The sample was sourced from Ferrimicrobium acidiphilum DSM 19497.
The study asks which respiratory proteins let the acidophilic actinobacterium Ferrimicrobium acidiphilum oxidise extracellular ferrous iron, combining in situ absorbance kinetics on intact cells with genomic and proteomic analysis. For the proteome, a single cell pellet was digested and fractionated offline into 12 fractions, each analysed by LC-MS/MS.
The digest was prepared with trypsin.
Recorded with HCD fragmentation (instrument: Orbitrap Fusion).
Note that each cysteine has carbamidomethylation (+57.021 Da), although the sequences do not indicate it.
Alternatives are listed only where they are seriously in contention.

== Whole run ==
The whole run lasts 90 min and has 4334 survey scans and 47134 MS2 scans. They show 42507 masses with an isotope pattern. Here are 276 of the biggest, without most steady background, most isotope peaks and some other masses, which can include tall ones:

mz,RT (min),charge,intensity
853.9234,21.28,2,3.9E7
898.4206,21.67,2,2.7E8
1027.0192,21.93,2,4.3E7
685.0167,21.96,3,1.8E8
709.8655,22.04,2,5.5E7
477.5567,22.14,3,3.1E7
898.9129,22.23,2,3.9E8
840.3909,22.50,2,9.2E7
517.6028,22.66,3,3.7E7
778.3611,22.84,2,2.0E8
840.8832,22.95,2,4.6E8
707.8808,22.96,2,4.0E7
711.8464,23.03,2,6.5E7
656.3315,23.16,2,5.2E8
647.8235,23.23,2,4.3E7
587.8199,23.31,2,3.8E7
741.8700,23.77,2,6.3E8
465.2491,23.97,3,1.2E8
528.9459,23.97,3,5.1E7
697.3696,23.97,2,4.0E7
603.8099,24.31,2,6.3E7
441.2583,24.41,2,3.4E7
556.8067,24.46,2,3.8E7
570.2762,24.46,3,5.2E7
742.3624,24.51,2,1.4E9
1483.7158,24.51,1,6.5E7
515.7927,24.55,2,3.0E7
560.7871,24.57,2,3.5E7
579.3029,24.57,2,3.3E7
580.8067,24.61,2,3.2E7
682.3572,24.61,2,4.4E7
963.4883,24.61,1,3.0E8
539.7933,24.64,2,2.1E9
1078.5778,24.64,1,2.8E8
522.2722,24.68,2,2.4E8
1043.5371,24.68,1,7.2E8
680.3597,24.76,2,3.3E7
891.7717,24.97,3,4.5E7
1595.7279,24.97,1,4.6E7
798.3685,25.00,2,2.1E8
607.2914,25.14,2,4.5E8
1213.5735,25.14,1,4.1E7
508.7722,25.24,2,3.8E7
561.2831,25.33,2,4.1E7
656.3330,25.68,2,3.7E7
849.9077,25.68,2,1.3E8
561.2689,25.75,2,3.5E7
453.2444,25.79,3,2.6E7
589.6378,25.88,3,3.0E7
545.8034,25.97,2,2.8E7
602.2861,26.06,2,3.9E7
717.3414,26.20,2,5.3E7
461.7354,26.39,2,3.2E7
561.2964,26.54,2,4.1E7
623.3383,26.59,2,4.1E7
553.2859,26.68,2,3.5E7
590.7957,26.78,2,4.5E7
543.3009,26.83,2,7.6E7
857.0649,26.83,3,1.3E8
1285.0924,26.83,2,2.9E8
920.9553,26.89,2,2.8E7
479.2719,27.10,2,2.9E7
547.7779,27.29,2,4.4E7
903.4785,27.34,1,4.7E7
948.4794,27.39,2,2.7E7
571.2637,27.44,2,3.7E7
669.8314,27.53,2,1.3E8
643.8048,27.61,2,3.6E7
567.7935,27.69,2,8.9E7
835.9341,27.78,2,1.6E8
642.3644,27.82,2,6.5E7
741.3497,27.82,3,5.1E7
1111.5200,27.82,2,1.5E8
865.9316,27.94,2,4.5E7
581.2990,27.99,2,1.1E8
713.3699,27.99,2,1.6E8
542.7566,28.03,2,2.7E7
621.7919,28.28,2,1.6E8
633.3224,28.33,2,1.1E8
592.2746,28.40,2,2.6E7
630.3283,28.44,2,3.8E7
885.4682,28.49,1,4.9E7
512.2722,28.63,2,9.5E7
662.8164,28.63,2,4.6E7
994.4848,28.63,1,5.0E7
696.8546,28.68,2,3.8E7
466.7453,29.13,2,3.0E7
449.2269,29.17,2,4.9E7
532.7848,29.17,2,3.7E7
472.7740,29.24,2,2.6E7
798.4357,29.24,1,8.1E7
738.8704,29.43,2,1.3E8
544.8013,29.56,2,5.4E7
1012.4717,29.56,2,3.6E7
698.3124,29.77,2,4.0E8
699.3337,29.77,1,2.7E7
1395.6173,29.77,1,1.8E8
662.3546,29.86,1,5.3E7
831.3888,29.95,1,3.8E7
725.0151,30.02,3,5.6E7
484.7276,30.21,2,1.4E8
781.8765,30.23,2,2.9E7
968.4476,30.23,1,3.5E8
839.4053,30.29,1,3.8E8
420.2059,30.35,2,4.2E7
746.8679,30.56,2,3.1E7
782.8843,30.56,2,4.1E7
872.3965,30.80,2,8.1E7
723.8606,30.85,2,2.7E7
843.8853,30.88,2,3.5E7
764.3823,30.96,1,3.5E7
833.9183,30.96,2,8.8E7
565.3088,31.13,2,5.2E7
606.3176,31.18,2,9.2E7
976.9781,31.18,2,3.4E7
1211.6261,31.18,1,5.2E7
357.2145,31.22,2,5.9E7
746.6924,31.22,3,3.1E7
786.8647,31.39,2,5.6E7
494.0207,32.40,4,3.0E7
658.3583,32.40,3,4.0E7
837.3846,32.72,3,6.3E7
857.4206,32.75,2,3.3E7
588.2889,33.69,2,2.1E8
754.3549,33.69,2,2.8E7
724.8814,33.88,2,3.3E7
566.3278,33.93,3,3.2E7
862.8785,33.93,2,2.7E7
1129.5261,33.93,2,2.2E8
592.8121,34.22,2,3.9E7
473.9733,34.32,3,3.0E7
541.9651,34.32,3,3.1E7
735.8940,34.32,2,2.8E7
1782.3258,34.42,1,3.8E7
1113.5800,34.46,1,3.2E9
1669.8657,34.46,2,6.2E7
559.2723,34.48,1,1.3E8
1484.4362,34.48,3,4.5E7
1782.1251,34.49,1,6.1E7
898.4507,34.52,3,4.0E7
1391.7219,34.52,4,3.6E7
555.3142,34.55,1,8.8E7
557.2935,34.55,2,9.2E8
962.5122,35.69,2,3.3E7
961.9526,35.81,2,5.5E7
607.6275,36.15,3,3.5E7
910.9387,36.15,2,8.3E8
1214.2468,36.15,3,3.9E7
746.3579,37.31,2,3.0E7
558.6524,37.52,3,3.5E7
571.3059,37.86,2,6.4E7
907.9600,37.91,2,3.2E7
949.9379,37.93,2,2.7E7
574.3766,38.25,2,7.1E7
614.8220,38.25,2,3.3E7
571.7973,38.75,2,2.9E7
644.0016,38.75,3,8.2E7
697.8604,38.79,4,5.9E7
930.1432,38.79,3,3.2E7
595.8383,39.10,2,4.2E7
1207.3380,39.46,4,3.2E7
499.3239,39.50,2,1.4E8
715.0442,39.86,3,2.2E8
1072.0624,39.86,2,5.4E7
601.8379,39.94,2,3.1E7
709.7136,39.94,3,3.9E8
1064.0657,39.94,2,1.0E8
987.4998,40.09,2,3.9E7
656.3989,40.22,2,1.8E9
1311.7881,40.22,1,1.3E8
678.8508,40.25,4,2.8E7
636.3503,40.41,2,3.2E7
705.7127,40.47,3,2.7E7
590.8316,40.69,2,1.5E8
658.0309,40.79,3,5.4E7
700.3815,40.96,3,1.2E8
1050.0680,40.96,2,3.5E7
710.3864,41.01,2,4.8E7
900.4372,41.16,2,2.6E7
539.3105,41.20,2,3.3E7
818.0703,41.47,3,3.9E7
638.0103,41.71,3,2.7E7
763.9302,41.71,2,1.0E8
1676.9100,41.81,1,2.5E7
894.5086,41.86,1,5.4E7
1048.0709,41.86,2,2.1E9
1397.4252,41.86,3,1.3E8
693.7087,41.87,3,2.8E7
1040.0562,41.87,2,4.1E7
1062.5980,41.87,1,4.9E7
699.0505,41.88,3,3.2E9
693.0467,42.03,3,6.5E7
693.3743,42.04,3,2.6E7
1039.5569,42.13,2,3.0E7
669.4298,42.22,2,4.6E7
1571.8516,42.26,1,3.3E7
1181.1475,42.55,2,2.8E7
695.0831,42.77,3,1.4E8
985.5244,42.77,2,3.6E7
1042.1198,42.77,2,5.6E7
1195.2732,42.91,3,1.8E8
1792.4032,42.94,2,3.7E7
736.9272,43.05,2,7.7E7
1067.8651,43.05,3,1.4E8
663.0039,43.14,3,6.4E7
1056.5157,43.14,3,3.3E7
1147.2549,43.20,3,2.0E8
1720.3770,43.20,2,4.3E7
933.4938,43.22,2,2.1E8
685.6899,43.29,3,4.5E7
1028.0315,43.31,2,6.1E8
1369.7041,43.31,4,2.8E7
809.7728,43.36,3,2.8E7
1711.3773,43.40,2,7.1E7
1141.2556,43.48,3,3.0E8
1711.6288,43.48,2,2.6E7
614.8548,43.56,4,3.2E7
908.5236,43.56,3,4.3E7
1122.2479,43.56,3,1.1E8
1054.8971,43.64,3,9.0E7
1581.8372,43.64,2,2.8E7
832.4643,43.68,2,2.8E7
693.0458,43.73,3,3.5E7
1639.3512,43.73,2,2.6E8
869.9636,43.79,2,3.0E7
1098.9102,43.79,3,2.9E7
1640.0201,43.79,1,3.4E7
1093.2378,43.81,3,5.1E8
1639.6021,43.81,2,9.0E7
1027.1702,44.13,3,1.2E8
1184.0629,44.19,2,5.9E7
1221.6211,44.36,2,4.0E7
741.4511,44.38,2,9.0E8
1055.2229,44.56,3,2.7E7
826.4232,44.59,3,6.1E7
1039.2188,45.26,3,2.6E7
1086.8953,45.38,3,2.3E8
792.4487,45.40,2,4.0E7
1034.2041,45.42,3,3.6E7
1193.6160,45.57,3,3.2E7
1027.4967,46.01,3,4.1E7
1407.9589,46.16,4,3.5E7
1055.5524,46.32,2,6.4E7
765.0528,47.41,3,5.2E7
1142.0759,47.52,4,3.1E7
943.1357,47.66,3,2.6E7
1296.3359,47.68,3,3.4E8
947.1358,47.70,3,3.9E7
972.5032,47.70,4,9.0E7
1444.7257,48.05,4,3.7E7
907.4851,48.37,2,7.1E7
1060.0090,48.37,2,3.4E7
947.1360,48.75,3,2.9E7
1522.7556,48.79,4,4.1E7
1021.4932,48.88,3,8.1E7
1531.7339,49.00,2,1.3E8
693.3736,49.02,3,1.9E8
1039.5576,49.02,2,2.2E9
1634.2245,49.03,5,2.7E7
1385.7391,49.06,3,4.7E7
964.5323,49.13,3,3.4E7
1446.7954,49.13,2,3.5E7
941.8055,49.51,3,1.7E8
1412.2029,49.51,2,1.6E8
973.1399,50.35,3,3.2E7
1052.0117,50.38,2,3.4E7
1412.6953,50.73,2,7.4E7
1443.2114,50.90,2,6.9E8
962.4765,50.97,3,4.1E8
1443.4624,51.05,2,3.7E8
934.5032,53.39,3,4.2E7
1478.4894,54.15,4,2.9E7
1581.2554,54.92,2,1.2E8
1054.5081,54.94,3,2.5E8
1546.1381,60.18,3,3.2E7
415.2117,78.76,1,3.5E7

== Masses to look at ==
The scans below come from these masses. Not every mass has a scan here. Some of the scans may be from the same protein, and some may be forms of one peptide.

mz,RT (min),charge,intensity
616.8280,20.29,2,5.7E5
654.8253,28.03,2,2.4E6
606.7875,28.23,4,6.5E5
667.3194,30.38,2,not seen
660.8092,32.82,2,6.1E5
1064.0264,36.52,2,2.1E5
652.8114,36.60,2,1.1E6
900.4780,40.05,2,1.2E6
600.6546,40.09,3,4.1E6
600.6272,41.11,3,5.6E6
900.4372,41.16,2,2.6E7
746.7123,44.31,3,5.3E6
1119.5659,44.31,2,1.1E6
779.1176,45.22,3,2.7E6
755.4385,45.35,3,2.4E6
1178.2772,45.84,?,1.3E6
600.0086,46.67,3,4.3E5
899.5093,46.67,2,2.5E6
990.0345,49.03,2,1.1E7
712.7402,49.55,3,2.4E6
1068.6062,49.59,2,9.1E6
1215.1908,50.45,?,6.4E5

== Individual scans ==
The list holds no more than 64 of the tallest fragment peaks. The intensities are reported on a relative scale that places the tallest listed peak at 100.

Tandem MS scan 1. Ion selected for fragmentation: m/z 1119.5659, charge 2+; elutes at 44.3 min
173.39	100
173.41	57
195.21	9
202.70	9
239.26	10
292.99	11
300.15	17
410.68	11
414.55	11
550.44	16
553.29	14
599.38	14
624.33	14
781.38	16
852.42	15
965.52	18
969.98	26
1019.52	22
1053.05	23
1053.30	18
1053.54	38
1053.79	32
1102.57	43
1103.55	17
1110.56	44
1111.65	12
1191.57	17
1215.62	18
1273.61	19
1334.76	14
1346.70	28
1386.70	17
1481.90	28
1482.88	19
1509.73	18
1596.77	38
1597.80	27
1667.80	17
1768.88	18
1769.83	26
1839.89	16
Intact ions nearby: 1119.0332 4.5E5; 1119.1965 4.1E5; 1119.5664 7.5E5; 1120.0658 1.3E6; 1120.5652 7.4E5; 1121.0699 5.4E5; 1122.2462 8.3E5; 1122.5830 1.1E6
Best hit: AEVVATASYMLHLASGELGYR, 0.99
Protein: DNA-directed RNA polymerase subunit beta (rpoB, A0A0D8FWV3)
Annotation:
1110.56 prec-H2O++
1102.57 y10
1596.77 y14
1346.70 y12
969.98 y18++
1019.52 y19++
1273.61 b12
965.52 y9
1768.88 y16
1509.73 y13
1215.62 y11
300.15 b3
1386.70 b13
1667.80 y15
1839.89 y17
781.38 y7
852.42 y8
624.33 b7-H2O
553.29 b6-H2O

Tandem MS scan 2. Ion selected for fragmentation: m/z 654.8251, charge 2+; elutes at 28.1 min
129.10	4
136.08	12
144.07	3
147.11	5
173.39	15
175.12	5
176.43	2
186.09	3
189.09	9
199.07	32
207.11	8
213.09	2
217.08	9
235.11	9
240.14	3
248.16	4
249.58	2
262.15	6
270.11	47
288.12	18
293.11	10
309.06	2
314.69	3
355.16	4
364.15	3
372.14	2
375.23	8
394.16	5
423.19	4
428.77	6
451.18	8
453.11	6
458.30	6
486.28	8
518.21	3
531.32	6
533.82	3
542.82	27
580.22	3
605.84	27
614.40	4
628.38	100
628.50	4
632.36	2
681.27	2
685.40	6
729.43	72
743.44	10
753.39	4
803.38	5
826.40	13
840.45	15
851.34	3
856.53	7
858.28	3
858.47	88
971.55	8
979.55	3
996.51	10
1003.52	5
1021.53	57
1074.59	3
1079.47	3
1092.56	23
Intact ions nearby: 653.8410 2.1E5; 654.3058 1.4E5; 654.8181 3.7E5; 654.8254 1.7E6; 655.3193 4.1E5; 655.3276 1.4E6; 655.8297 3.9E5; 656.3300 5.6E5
Best hit: DTAYETPGVLSR, 0.99
Protein: DNA-directed RNA polymerase subunit beta (rpoB, A0A0D8FWV3)
Annotation:
628.38 y6
858.47 y8
729.43 y7
1021.53 y9
270.11 b3-H2O
199.07 b2-H2O
1092.56 y10
288.12 b3
840.45 y8-H2O
136.08 imm. Y
293.11 int YE
189.09 a2
217.08 b2
235.11 int AY
375.23 y3
451.18 b4
207.11 int AY-CO
531.32 y5
262.15 y2
394.16 int YET
1003.52 y9-H2O
175.12 y1
423.19 a4
580.22 b5
314.69 y6++
364.15 int AYE
681.27 b6

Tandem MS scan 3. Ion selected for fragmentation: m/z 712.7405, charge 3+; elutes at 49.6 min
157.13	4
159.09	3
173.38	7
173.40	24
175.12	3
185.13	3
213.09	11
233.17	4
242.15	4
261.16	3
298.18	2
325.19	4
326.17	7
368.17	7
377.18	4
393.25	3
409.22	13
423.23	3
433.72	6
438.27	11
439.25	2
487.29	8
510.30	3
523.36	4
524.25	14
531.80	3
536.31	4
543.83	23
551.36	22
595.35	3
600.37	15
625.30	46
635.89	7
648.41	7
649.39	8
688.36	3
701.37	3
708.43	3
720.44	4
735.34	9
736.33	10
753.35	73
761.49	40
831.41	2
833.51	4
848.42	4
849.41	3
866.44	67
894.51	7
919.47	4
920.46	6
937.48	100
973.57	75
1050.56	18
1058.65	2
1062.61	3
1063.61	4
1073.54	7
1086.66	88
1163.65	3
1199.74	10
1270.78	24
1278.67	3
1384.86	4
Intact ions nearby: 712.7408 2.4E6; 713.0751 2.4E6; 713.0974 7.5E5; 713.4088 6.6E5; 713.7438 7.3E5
Best hit: LPQVLPLPDLIAIQTDSFR, 0.98
Protein: DNA-directed RNA polymerase subunit beta (rpoB, A0A0D8FWV3)
Annotation:
937.48 y8
1086.66 b10
973.57 b9
753.35 y6
866.44 y7
625.30 y5
761.49 b7
1270.78 b12
551.36 b5
1050.56 y9
524.25 y4
409.22 y3
213.09 int PD
438.27 b4
736.33 y6-NH3
1199.74 b11
735.34 y6-H2O
649.39 int PLPDLI
368.17 y6-H2O++
326.17 int LPD
648.41 b6
920.46 y8-NH3
433.72 y7++
325.19 int PQV
848.42 y7-H2O
157.13 int IA-CO
242.15 int IQ
523.36 a5
377.18 y6++
919.47 y8-H2O
536.31 int PLPDL
688.36 y12++
1278.67 y11
423.23 int PLPD
849.41 y7-NH3
1163.65 y10
185.13 int IA
175.12 y1
439.25 int LPDL

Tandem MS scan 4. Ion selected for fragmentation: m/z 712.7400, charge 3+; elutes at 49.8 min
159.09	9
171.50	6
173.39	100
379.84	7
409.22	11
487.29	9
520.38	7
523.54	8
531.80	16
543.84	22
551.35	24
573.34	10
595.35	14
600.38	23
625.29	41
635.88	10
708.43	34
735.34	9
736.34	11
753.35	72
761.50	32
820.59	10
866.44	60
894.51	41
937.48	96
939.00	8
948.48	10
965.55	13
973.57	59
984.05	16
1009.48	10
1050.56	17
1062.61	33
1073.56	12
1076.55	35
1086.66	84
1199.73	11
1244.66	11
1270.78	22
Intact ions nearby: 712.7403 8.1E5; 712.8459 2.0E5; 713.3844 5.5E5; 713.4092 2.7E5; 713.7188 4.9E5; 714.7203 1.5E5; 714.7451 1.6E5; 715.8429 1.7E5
The same precursor as scan 3 and at about the same time. Recurring here: scan 3's b11, b12, y3, y5, y6, y7, y8 and y9.
Best hit: LPQVLPLPDLIAIQTDSFR, 0.98
Protein: DNA-directed RNA polymerase subunit beta (rpoB, A0A0D8FWV3)
Annotation:
937.48 y8
1086.66 b10
753.35 y6
866.44 y7
973.57 b9
625.29 y5
761.50 b7
551.35 b5
1270.78 b12
1050.56 y9
409.22 y3
1199.73 b11
735.34 y6-H2O

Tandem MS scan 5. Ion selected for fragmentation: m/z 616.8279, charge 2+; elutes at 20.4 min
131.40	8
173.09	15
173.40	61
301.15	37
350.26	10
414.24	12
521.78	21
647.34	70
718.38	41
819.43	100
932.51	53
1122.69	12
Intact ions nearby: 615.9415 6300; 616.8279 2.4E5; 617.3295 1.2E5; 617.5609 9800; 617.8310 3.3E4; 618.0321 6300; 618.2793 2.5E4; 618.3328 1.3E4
Best hit: DTKLGAEEITR, 0.60
Protein: DNA-directed RNA polymerase subunit beta (rpoB, A0A0D8FWV3), if the peptide is right
Annotation:
647.34 y5
718.38 y6

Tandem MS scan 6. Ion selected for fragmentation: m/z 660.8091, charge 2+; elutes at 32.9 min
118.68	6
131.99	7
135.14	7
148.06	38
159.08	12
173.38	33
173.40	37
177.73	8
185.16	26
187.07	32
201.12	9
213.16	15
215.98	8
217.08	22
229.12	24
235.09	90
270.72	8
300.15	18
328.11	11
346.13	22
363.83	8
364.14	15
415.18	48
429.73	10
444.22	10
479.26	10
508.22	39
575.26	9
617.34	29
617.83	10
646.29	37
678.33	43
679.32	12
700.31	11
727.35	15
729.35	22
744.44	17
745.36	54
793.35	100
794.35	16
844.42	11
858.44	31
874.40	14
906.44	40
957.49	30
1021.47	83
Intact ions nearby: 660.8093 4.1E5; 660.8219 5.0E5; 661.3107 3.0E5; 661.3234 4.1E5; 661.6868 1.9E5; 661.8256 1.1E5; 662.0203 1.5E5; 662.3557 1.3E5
Best hit: DALDIDGLGEM(+15.99)R, 0.99
Protein: DNA ligase (ligA, A0A0D8FYL9)
Annotation:
793.35 y7
1021.47 y9
415.18 b4
678.33 y6
906.44 y8
508.22 y4
187.07 b2
729.35 y7-CH4SO
300.15 b3
159.08 a2
700.31 b7
444.22 y4-CH4SO

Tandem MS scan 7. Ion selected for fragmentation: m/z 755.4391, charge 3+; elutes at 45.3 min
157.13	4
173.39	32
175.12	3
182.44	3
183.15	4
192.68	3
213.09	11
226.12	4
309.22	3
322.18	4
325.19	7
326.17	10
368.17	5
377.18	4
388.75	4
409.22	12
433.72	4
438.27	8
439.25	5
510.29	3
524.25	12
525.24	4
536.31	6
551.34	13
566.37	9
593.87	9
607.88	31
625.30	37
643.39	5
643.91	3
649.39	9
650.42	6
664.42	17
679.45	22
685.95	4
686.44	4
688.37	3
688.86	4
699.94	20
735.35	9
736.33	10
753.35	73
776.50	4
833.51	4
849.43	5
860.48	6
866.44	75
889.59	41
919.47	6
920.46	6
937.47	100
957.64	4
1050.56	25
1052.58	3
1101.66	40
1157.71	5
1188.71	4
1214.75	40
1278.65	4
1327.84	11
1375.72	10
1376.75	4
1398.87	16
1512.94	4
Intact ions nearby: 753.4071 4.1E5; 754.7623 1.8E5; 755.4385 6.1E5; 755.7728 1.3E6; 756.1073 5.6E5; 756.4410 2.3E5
Against scan 3, this peptide measures about 128.10 Da heavier. Shared peaks include scan 3's y5, y6, y6++, y7, y7++, y8, y9 and y12++. Moved by the same mass: that scan's b4 to 566.37 (b5 here), b5 to 679.45 (b6 here), b6 to 776.50 (b7 here), b7 to 889.59 (b8 here), b9 to 1101.66 (b10 here).
Best hit: KLPQVLPLPDLIAIQTDSFR, 0.99
Protein: DNA-directed RNA polymerase subunit beta (rpoB, A0A0D8FWV3)
Annotation:
937.47 y8
866.44 y7
753.35 y6
889.59 b8
1214.75 b11
1101.66 b10
625.30 y5
607.88 b11++
1050.56 y9
679.45 b6
699.94 b13++
664.42 b12++
1398.87 b13
551.34 b10++
524.25 y4
409.22 y3
213.09 int PD
1327.84 b12
326.17 int LPD
736.33 y6-NH3
1375.72 y12
566.37 b5
735.35 y6-H2O
649.39 int PLPDLI
438.27 int LPQV
325.19 int PQV
919.47 y8-H2O
536.31 int PLPDL
368.17 y6-H2O++
439.25 int LPDL
433.72 y7++
377.18 y6++
226.12 int PQ
776.50 b7
322.18 y2
388.75 b7++
510.29 int PDLIA
688.37 y12++
175.12 y1

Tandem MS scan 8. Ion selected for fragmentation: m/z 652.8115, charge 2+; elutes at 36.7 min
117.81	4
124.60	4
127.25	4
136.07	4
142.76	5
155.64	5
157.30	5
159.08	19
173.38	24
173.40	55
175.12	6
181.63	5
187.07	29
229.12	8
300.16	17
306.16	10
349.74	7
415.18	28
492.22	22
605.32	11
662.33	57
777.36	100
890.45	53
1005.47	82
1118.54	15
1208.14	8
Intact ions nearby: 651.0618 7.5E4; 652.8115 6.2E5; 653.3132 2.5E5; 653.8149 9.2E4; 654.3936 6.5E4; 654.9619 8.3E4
Relative to scan 6, the neutral mass is about 16.00 Da lighter. The peaks in common include that scan's b2, b3 and b4. Shifted by that mass: scan 6's y4 to 492.22, y6 to 662.33, y7 to 777.36, y8 to 890.45, y9 to 1005.47.
Best hit: DALDIDGLGEMR, 0.99
Protein: DNA ligase (ligA, A0A0D8FYL9)
Annotation:
777.36 y7
1005.47 y9
662.33 y6
890.45 y8
187.07 b2
415.18 b4
492.22 y4
159.08 a2
300.16 b3
1118.54 y10
605.32 y5
306.16 y2
229.12 int LD
175.12 y1

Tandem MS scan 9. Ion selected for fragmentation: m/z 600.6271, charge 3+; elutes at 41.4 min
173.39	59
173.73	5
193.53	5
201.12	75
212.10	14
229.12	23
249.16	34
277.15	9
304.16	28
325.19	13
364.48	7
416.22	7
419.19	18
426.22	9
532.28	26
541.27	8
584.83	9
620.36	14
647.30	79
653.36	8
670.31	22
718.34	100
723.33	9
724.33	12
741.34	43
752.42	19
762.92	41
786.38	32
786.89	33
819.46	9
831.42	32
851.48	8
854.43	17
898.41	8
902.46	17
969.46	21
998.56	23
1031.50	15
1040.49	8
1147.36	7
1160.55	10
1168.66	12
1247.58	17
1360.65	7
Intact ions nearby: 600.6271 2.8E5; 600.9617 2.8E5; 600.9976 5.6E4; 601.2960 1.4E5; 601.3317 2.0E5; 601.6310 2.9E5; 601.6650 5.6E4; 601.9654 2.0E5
Best hit: DIPNLSEEALADLDER, 0.99
Protein: DNA-directed RNA polymerase subunit beta (rpoB, A0A0D8FWV3)
Annotation:
718.34 y6
647.30 y5
201.12 a2
786.89 y14++ isotope
831.42 y7
786.38 y14++
304.16 y2
532.28 y4
229.12 b2
670.31 int PNLSEE
969.46 b9
419.19 y3
1247.58 y11
902.46 y8
1031.50 y9
212.10 int PN
325.19 int IPN
1160.55 y10
541.27 int PNLSE
898.41 b8
416.22 y7++
1360.65 y12

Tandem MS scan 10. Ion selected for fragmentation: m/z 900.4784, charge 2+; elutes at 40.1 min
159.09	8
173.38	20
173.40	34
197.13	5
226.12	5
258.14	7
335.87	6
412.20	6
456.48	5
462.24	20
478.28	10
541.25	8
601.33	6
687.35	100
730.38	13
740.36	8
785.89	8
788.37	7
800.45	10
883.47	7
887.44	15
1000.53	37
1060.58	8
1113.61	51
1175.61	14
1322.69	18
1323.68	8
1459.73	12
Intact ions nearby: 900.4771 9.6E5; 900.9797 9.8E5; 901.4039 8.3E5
Best hit: LVQHFDFLIPQWEK, 0.99
Protein: DNA-directed RNA polymerase subunit beta (rpoB, A0A0D8FWV3)
Annotation:
687.35 y5
1113.61 b9
1000.53 b8
462.24 y3
1322.69 y10
887.44 b7
1175.61 y9
730.38 y11++
1459.73 y11
478.28 b4
785.89 y12-NH3++
1060.58 y8
159.09 imm. W
740.36 b6
258.14 y2-H2O
226.12 int PQ

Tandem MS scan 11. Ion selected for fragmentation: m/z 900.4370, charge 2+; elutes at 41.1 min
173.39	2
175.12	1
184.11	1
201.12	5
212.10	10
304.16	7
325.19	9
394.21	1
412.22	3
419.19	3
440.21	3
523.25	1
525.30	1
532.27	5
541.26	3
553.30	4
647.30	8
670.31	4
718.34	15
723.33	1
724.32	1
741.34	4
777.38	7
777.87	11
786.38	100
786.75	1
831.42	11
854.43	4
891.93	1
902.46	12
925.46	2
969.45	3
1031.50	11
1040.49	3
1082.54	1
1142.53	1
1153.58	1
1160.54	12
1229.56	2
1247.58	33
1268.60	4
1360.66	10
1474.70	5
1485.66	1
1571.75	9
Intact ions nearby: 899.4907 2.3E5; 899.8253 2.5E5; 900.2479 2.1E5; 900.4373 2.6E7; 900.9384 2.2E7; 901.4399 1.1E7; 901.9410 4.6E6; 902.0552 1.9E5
The same neutral mass as scan 9, at another charge and at about the same time. Recurring here: that scan's y6, y7, y8, y9, y10, y11, y12 and y14++.
Best hit: DIPNLSEEALADLDER, 0.99
Protein: DNA-directed RNA polymerase subunit beta (rpoB, A0A0D8FWV3)
Annotation:
786.38 y14++
1247.58 y11
718.34 y6
902.46 y8
1160.54 y10
1031.50 y9
777.87 y14-NH3++
831.42 y7
1360.66 y12
212.10 int PN
1571.75 y14
325.19 int IPN
647.30 y5
304.16 y2
777.38 y14-H2O++
1474.70 y13
201.12 a2
532.27 y4
553.30 b5
1268.60 b12
670.31 int PNLSEE
412.22 a4
969.45 b9
541.26 int PNLSE
440.21 b4
419.19 y3
1229.56 y11-H2O
1082.54 b10
891.93 prec-NH3++
1153.58 b11
525.30 a5
1142.53 y10-H2O
175.12 y1
184.11 int PN-CO

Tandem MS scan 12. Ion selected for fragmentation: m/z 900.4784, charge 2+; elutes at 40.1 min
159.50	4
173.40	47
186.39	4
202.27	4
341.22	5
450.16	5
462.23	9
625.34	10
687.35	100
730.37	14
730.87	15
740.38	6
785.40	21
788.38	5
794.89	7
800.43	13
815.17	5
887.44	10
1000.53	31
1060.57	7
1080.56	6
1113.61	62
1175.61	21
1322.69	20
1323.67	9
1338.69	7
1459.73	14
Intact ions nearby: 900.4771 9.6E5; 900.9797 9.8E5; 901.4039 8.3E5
The same precursor as scan 10 and at about the same time. Recurring here: that scan's b9, y3, y5, y8, y9, y10, y11 and y11++.
Best hit: LVQHFDFLIPQWEK, 0.99
Protein: DNA-directed RNA polymerase subunit beta (rpoB, A0A0D8FWV3)
Annotation:
687.35 y5
1113.61 b9
1000.53 b8
785.40 y12-H2O++
1175.61 y9
1322.69 y10
730.87 y11++ isotope
1459.73 y11
730.37 y11++
800.43 y6
887.44 b7
625.34 b5
462.23 y3
1060.57 y8
740.38 b6
341.22 b3

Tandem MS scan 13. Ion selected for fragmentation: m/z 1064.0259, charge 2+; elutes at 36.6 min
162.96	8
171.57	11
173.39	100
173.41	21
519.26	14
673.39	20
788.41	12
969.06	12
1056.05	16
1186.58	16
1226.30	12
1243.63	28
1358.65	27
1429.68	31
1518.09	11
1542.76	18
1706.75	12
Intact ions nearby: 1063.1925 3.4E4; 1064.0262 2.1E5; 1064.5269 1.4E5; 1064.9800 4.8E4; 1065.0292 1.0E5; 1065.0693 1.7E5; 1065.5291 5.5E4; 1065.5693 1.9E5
Best hit: VEAGDLLADGPATQ(+0.98)N(+0.98)GELGLGK, 0.85
Protein: DNA-directed RNA polymerase subunit beta (rpoB, A0A0D8FWV3)
Annotation:
1429.68 y15
1243.63 y13
1358.65 y14
673.39 y7
1542.76 y16
1186.58 y12
788.41 y8

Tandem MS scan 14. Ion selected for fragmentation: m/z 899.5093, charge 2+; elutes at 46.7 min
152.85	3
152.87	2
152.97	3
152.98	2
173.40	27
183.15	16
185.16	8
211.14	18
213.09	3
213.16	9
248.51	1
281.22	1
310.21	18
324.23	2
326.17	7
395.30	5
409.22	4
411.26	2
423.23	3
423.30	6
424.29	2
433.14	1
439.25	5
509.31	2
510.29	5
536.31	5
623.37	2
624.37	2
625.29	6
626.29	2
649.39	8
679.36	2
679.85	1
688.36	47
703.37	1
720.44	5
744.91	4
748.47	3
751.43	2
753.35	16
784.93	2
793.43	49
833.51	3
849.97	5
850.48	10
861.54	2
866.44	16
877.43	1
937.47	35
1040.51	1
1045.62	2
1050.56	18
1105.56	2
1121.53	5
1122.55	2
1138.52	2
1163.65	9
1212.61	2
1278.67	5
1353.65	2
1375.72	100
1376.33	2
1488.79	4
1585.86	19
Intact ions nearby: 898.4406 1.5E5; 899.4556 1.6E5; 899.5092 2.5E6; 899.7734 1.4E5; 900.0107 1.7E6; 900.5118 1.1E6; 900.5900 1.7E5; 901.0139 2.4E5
Against scan 4, this peptide measures about 338.19 Da lighter. Shared peaks include scan 4's y3, y5, y6, y7, y8 and y9. Shifted by that mass: that scan's b5 to 213.16 (b2 here), b7 to 423.30 (b4 here), b10 to 748.47 (b7 here), b11 to 861.54 (b8 here).
Best hit: VLPLPDLIAIQTDSFR, 0.99
Protein: DNA-directed RNA polymerase subunit beta (rpoB, A0A0D8FWV3)
Annotation:
1375.72 y12
793.43 y14++
688.36 y12++
937.47 y8
1585.86 y14
1050.56 y9
310.21 b3
211.14 int LP
183.15 int LP-CO
866.44 y7
753.35 y6
850.48 y15++ isotope
213.16 b2
1163.65 y10
185.16 a2
649.39 int PLPDLI
326.17 int LPD
625.29 y5
423.30 b4
1278.67 y11
439.25 int LPDL
536.31 int PLPDL
849.97 y15++
510.29 int PDLIA
395.30 a4
744.91 y13++
1488.79 y13
409.22 y3
213.09 int PD
423.23 int PLPD
748.47 b7
623.37 int PDLIAI
324.23 int LPL
679.36 y12-H2O++
861.54 b8
679.85 y12-NH3++

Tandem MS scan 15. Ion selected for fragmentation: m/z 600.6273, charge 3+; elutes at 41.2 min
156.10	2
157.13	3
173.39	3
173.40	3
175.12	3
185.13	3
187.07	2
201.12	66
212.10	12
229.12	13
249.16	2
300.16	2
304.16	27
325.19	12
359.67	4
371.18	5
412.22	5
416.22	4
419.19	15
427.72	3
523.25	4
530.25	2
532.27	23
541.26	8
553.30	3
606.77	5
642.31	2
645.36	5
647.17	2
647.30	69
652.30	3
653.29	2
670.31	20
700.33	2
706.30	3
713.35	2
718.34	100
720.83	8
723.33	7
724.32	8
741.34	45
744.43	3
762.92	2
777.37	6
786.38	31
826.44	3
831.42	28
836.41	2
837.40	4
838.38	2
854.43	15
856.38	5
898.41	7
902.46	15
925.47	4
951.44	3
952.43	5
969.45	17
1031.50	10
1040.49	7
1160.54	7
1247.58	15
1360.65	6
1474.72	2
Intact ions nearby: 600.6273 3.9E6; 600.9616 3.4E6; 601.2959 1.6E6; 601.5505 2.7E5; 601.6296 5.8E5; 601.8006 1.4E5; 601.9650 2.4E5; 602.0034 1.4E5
The same precursor as scan 9 and at about the same time. Recurring here: scan 9's y7, y7++, y8, y9, y10, y11, y12 and y14++.
Best hit: DIPNLSEEALADLDER, 0.99
Protein: DNA-directed RNA polymerase subunit beta (rpoB, A0A0D8FWV3)
Annotation:
718.34 y6
647.30 y5
201.12 a2
786.38 y14++
831.42 y7
304.16 y2
532.27 y4
670.31 int PNLSEE
969.45 b9
1247.58 y11
419.19 y3
902.46 y8
229.12 b2
325.19 int IPN
212.10 int PN
1031.50 y9
541.26 int PNLSE
1160.54 y10
898.41 b8
1360.65 y12
777.37 y14-H2O++
412.22 int PNLS
952.43 b9-NH3
416.22 y7++
359.67 y6++
175.12 y1
185.13 int AL
157.13 int AL-CO
951.44 b9-H2O
553.30 b5
187.07 int AD
700.33 y6-H2O
1474.72 y13
300.16 int LAD

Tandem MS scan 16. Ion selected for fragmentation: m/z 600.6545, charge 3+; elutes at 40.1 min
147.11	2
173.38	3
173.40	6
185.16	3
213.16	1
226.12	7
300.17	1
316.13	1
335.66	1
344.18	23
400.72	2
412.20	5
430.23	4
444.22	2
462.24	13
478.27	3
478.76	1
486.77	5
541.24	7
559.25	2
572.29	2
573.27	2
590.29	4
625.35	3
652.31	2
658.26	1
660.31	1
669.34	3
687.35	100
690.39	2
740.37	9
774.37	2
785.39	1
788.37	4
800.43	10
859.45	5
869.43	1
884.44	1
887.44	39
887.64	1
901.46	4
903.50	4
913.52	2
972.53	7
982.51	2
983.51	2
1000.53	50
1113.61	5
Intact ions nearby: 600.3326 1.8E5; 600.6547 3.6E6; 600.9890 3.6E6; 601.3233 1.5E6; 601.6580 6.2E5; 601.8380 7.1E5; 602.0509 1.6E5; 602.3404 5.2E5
The same neutral mass as scan 10, in a different charge state and at about the same time. Recurring here: scan 10's b4, b6, b7, b8, b9, y3 and y5.
Best hit: LVQHFDFLIPQWEK, 0.99
Protein: DNA-directed RNA polymerase subunit beta (rpoB, A0A0D8FWV3)
Annotation:
687.35 y5
1000.53 b8
887.44 b7
344.18 y5++
462.24 y3
800.43 y6
740.37 b6
972.53 a8
541.24 int PQWE
226.12 int PQ
859.45 a7
412.20 int PQW
1113.61 b9
590.29 y4
625.35 b5
669.34 y5-H2O
478.27 b4
185.16 a2
573.27 y4-NH3
444.22 b7++
913.52 y7
983.51 b8-H2O isotope
400.72 y6++
147.11 y1
982.51 b8-H2O
572.29 y4-H2O
213.16 b2
785.39 y12-H2O++
869.43 b7-H2O
335.66 y5-NH3++
316.13 int WE

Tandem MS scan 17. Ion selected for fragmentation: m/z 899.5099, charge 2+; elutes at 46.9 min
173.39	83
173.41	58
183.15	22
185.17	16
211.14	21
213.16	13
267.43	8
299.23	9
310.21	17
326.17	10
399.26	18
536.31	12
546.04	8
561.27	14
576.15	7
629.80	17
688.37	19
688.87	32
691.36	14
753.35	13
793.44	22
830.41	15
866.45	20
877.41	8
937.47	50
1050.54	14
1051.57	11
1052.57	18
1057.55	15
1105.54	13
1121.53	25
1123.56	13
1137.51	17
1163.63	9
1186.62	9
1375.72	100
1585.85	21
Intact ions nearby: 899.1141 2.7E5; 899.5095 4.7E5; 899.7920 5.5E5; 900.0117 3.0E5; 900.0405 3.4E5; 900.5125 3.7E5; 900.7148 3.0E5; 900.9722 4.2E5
The same precursor as scan 14 and at about the same time. Shared peaks include that scan's y7, y8, y9, y10, y12, y12++, y14 and y14++.
Best hit: VLPLPDLIAIQTDSFR, 0.99
Protein: DNA-directed RNA polymerase subunit beta (rpoB, A0A0D8FWV3)
Annotation:
1375.72 y12
937.47 y8
688.87 y12++ isotope
793.44 y14++
1585.85 y14
866.45 y7
688.37 y12++
310.21 b3
185.17 a2
1050.54 y9
753.35 y6
213.16 b2
536.31 int PLPDL
326.17 int LPD
1163.63 y10

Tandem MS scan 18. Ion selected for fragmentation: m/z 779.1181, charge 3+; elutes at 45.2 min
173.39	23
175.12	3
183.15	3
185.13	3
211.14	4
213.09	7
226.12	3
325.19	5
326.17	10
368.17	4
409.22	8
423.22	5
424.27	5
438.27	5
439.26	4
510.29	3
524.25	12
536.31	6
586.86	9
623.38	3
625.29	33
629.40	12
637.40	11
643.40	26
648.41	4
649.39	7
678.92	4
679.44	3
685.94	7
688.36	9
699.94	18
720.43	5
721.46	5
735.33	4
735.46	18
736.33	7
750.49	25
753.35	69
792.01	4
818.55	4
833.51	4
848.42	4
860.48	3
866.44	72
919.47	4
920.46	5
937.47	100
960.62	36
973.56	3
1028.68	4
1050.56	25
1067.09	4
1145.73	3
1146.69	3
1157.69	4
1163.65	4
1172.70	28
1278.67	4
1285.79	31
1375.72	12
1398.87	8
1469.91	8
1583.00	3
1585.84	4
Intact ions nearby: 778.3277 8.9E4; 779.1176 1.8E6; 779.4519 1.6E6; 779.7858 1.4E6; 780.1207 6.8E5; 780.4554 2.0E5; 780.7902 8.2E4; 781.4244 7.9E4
Relative to scan 7, the neutral mass is about 71.04 Da heavier. Shared peaks include that scan's y4, y5, y6, y7, y8, y9, y12 and y12++. Moved by the same mass, divided by the ion's charge: scan 7's b5 to 637.40 (b6 here), b6 to 750.49 (b7 here), b7++ to 424.27 (b8++ here), b8 to 960.62 (b9 here), b10 to 1172.70 (b11 here).
Best hit: AKLPQVLPLPDLIAIQTDSFR, 0.99
Protein: DNA-directed RNA polymerase subunit beta (rpoB, A0A0D8FWV3)
Annotation:
937.47 y8
866.44 y7
753.35 y6
960.62 b9
625.29 y5
1285.79 b12
1172.70 b11
643.40 b12++
1050.56 y9
750.49 b7
735.46 b14++
699.94 b13++
524.25 y4
1375.72 y12
637.40 b6
326.17 int LPD
586.86 b11++
688.36 y12++
1469.91 b14
1398.87 b13
409.22 y3
213.09 int PD
649.39 int PLPDLI
736.33 y6-NH3
536.31 int PLPDL
325.19 int PQV
438.27 int LPQV
423.22 int PLPD
424.27 b8++
919.47 y8-H2O
792.01 b15++
211.14 int LP
1278.67 y11
439.26 int LPDL
368.17 y6-H2O++
1163.65 y10
648.41 int PQVLPL
510.29 int PDLIA
183.15 int LP-CO
226.12 int PQ
185.13 int IA
1583.00 b15
175.12 y1

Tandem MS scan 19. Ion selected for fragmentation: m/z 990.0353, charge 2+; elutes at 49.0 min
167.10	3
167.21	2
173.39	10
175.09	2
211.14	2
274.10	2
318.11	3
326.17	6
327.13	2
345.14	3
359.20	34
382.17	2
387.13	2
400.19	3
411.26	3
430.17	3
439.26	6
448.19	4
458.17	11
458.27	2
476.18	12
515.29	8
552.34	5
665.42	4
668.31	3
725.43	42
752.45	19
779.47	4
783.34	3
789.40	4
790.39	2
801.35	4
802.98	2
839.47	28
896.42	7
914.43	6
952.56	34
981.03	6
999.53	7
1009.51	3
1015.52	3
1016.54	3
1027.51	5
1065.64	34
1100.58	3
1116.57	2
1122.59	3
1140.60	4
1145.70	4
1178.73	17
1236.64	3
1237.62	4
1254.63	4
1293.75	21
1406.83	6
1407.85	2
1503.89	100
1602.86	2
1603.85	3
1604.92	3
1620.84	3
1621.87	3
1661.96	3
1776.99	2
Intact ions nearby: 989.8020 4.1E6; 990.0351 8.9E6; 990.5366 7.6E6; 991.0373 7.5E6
Best hit: MADGTPLDIILNPLGVPSR, 0.99
Protein: DNA-directed RNA polymerase subunit beta (rpoB, A0A0D8FWV3)
Annotation:
1503.89 y14
725.43 y7
1065.64 y10
952.56 y9
359.20 y3
839.47 y8
1293.75 y12
752.45 y14++
1178.73 y11
476.18 b5
458.17 b5-H2O
515.29 y5
896.42 b9-H2O
999.53 a10
914.43 b9
439.26 int PLDI
326.17 int PLD
981.03 prec-H2O++
1406.83 y13
1027.51 b10
552.34 int PLDII
1254.63 b12
801.35 b8
1237.62 b12-NH3
448.19 a5
665.42 int PLDIIL
1140.60 b11
1236.64 b12-H2O
783.34 b8-H2O
668.31 b7-H2O
1122.59 b11-H2O
1661.96 y16
345.14 int ADGT
318.11 b3
1603.85 b16-NH3
458.27 y4
274.10 int DGT
802.98 y15++
1602.86 b16-H2O
1776.99 y17
211.14 int PL
175.09 a2

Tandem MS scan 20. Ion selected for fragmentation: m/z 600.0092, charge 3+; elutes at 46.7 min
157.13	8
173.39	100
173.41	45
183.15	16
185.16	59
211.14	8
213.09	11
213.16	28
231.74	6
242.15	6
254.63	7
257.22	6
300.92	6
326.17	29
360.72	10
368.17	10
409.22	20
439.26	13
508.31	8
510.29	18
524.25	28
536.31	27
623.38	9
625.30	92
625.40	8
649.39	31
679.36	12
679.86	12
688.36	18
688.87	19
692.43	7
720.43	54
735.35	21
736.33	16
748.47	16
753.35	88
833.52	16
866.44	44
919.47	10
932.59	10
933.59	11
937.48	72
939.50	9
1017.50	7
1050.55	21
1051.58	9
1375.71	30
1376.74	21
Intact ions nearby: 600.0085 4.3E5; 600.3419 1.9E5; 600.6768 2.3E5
The same neutral mass as scan 17, in a different charge state and at about the same time. The peaks in common include scan 17's b2, y6, y7, y8, y9 and y12++.
Best hit: VLPLPDLIAIQTDSFR, 0.99
Protein: DNA-directed RNA polymerase subunit beta (rpoB, A0A0D8FWV3)
Annotation:
625.30 y5
753.35 y6
937.48 y8
185.16 a2
866.44 y7
649.39 int PLPDLI
326.17 int LPD
213.16 b2
524.25 y4
536.31 int PLPDL
735.35 y6-H2O
1050.55 y9
409.22 y3
688.87 y12++ isotope
688.36 y12++
510.29 int PDLIA
183.15 int LP-CO
748.47 b7
736.33 y6-NH3
439.26 int LPDL
679.86 y12-H2O++ isotope
679.36 y12-H2O++
933.59 b9 isotope
213.09 int PD
919.47 y8-H2O
368.17 y6-H2O++
932.59 b9
623.38 int PDLIAI
211.14 int LP
242.15 int IQ

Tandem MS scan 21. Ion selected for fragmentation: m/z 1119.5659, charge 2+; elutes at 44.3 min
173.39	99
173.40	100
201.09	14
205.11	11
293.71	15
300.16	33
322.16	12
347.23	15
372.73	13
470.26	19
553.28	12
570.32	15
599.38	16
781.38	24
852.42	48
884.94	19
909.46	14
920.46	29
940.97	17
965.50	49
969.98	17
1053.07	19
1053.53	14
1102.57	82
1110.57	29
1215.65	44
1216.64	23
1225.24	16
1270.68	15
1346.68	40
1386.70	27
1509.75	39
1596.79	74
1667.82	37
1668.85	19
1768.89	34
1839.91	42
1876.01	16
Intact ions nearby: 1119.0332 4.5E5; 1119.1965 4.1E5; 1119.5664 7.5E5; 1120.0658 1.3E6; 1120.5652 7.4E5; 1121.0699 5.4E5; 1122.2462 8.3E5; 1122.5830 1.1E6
Same precursor as scan 1 and at about the same time. The peaks in common include that scan's y10, y12, y13, y14, y15, y16, y17 and y18++.
Best hit: AEVVATASYMLHLASGELGYR, 0.99
Protein: DNA-directed RNA polymerase subunit beta (rpoB, A0A0D8FWV3)
Annotation:
1102.57 y10
1596.79 y14
965.50 y9
852.42 y8
1215.65 y11
1839.91 y17
1346.68 y12
1509.75 y13
1667.82 y15
1768.89 y16
300.16 b3
920.46 y17++
1110.57 prec-H2O++
1386.70 b13
781.38 y7
884.94 y16++
470.26 b5
969.98 y18++
201.09 b2

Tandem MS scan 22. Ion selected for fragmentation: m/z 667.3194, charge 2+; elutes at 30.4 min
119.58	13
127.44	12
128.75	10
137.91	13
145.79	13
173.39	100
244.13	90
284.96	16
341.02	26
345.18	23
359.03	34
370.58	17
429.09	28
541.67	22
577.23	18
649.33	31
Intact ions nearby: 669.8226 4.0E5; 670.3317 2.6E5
Best hit: MTTQDVEAITPQ, 0.90
Protein: DNA-directed RNA polymerase subunit beta (rpoB, A0A0D8FWV3)
Annotation:
244.13 y2
345.18 y3
577.23 b5

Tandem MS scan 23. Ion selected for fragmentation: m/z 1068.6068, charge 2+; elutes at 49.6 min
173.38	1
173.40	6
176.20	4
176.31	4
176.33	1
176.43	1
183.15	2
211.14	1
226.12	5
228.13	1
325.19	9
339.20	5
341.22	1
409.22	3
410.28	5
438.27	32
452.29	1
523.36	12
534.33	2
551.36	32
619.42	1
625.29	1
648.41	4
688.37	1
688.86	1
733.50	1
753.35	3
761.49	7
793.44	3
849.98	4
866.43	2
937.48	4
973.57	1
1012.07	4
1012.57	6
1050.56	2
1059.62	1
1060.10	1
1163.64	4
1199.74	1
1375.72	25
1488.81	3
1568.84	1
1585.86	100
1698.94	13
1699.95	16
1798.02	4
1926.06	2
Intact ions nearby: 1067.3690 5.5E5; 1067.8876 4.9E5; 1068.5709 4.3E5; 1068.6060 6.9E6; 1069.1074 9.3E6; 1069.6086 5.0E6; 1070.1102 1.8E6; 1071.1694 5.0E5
Same neutral mass as scan 3, in a different charge state and at about the same time. The peaks in common include that scan's y3, y5, y6, y7, y8, y9, y10 and y12++.
Best hit: LPQVLPLPDLIAIQTDSFR, 0.99
Protein: DNA-directed RNA polymerase subunit beta (rpoB, A0A0D8FWV3)
Annotation:
1585.86 y14
438.27 b4
551.36 b5
1375.72 y12
1699.95 y15 isotope
1698.94 y15
523.36 a5
325.19 int PQV
761.49 b7
1012.57 y18++ isotope
339.20 b3
410.28 a4
226.12 int PQ
937.48 y8
1163.64 y10
849.98 y15++
1012.07 y18++
1798.02 y16
648.41 b6
753.35 y6
1488.81 y13
793.44 y14++
409.22 y3
1050.56 y9
183.15 a2
534.33 b5-NH3
1926.06 y17
866.43 y7
1060.10 prec-NH3++
211.14 b2
688.86 y12++ isotope
733.50 a7
688.37 y12++
1199.74 b11
1568.84 y14-NH3
341.22 int QVL
228.13 int QV
625.29 y5
973.57 b9

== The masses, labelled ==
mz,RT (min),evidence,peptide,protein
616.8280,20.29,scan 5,DTKLGAEEITR (uncertain),"rpoB, if the peptide is right"
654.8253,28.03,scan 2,DTAYETPGVLSR,rpoB
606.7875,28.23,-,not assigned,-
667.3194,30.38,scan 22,MTTQDVEAITPQ,rpoB
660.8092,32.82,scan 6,DALDIDGLGEM(+15.99)R,ligA
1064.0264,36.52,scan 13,VEAGDLLADGPATQ(+0.98)N(+0.98)GELGLGK,rpoB
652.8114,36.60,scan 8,DALDIDGLGEMR,ligA
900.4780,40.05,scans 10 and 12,LVQHFDFLIPQWEK,rpoB
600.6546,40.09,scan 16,LVQHFDFLIPQWEK,rpoB
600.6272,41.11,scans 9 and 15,DIPNLSEEALADLDER,rpoB
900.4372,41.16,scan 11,DIPNLSEEALADLDER,rpoB
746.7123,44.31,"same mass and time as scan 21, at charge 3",AEVVATASYMLHLASGELGYR,rpoB
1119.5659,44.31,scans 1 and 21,AEVVATASYMLHLASGELGYR,rpoB
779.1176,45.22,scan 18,AKLPQVLPLPDLIAIQTDSFR,rpoB
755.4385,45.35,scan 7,KLPQVLPLPDLIAIQTDSFR,rpoB
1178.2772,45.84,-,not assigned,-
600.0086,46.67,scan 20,VLPLPDLIAIQTDSFR,rpoB
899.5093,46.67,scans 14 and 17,VLPLPDLIAIQTDSFR,rpoB
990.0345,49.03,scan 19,MADGTPLDIILNPLGVPSR,rpoB
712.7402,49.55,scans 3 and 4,LPQVLPLPDLIAIQTDSFR,rpoB
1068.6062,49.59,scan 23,LPQVLPLPDLIAIQTDSFR,rpoB
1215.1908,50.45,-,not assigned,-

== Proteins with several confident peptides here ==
- Scans 1, 2, 3, 4, 7, 9, 10, 11, 12, 13, 14, 15, 16, 17, 18, 19, 20, 21, 22 and 23: 11 peptides of DNA-directed RNA polymerase subunit beta (rpoB, A0A0D8FWV3). These scans cover residues 14-34, 213-226, 299-331, 369-380, 687-708, 763-778 and 898-916 of its 1183 residues. Scan 5 may belong here too.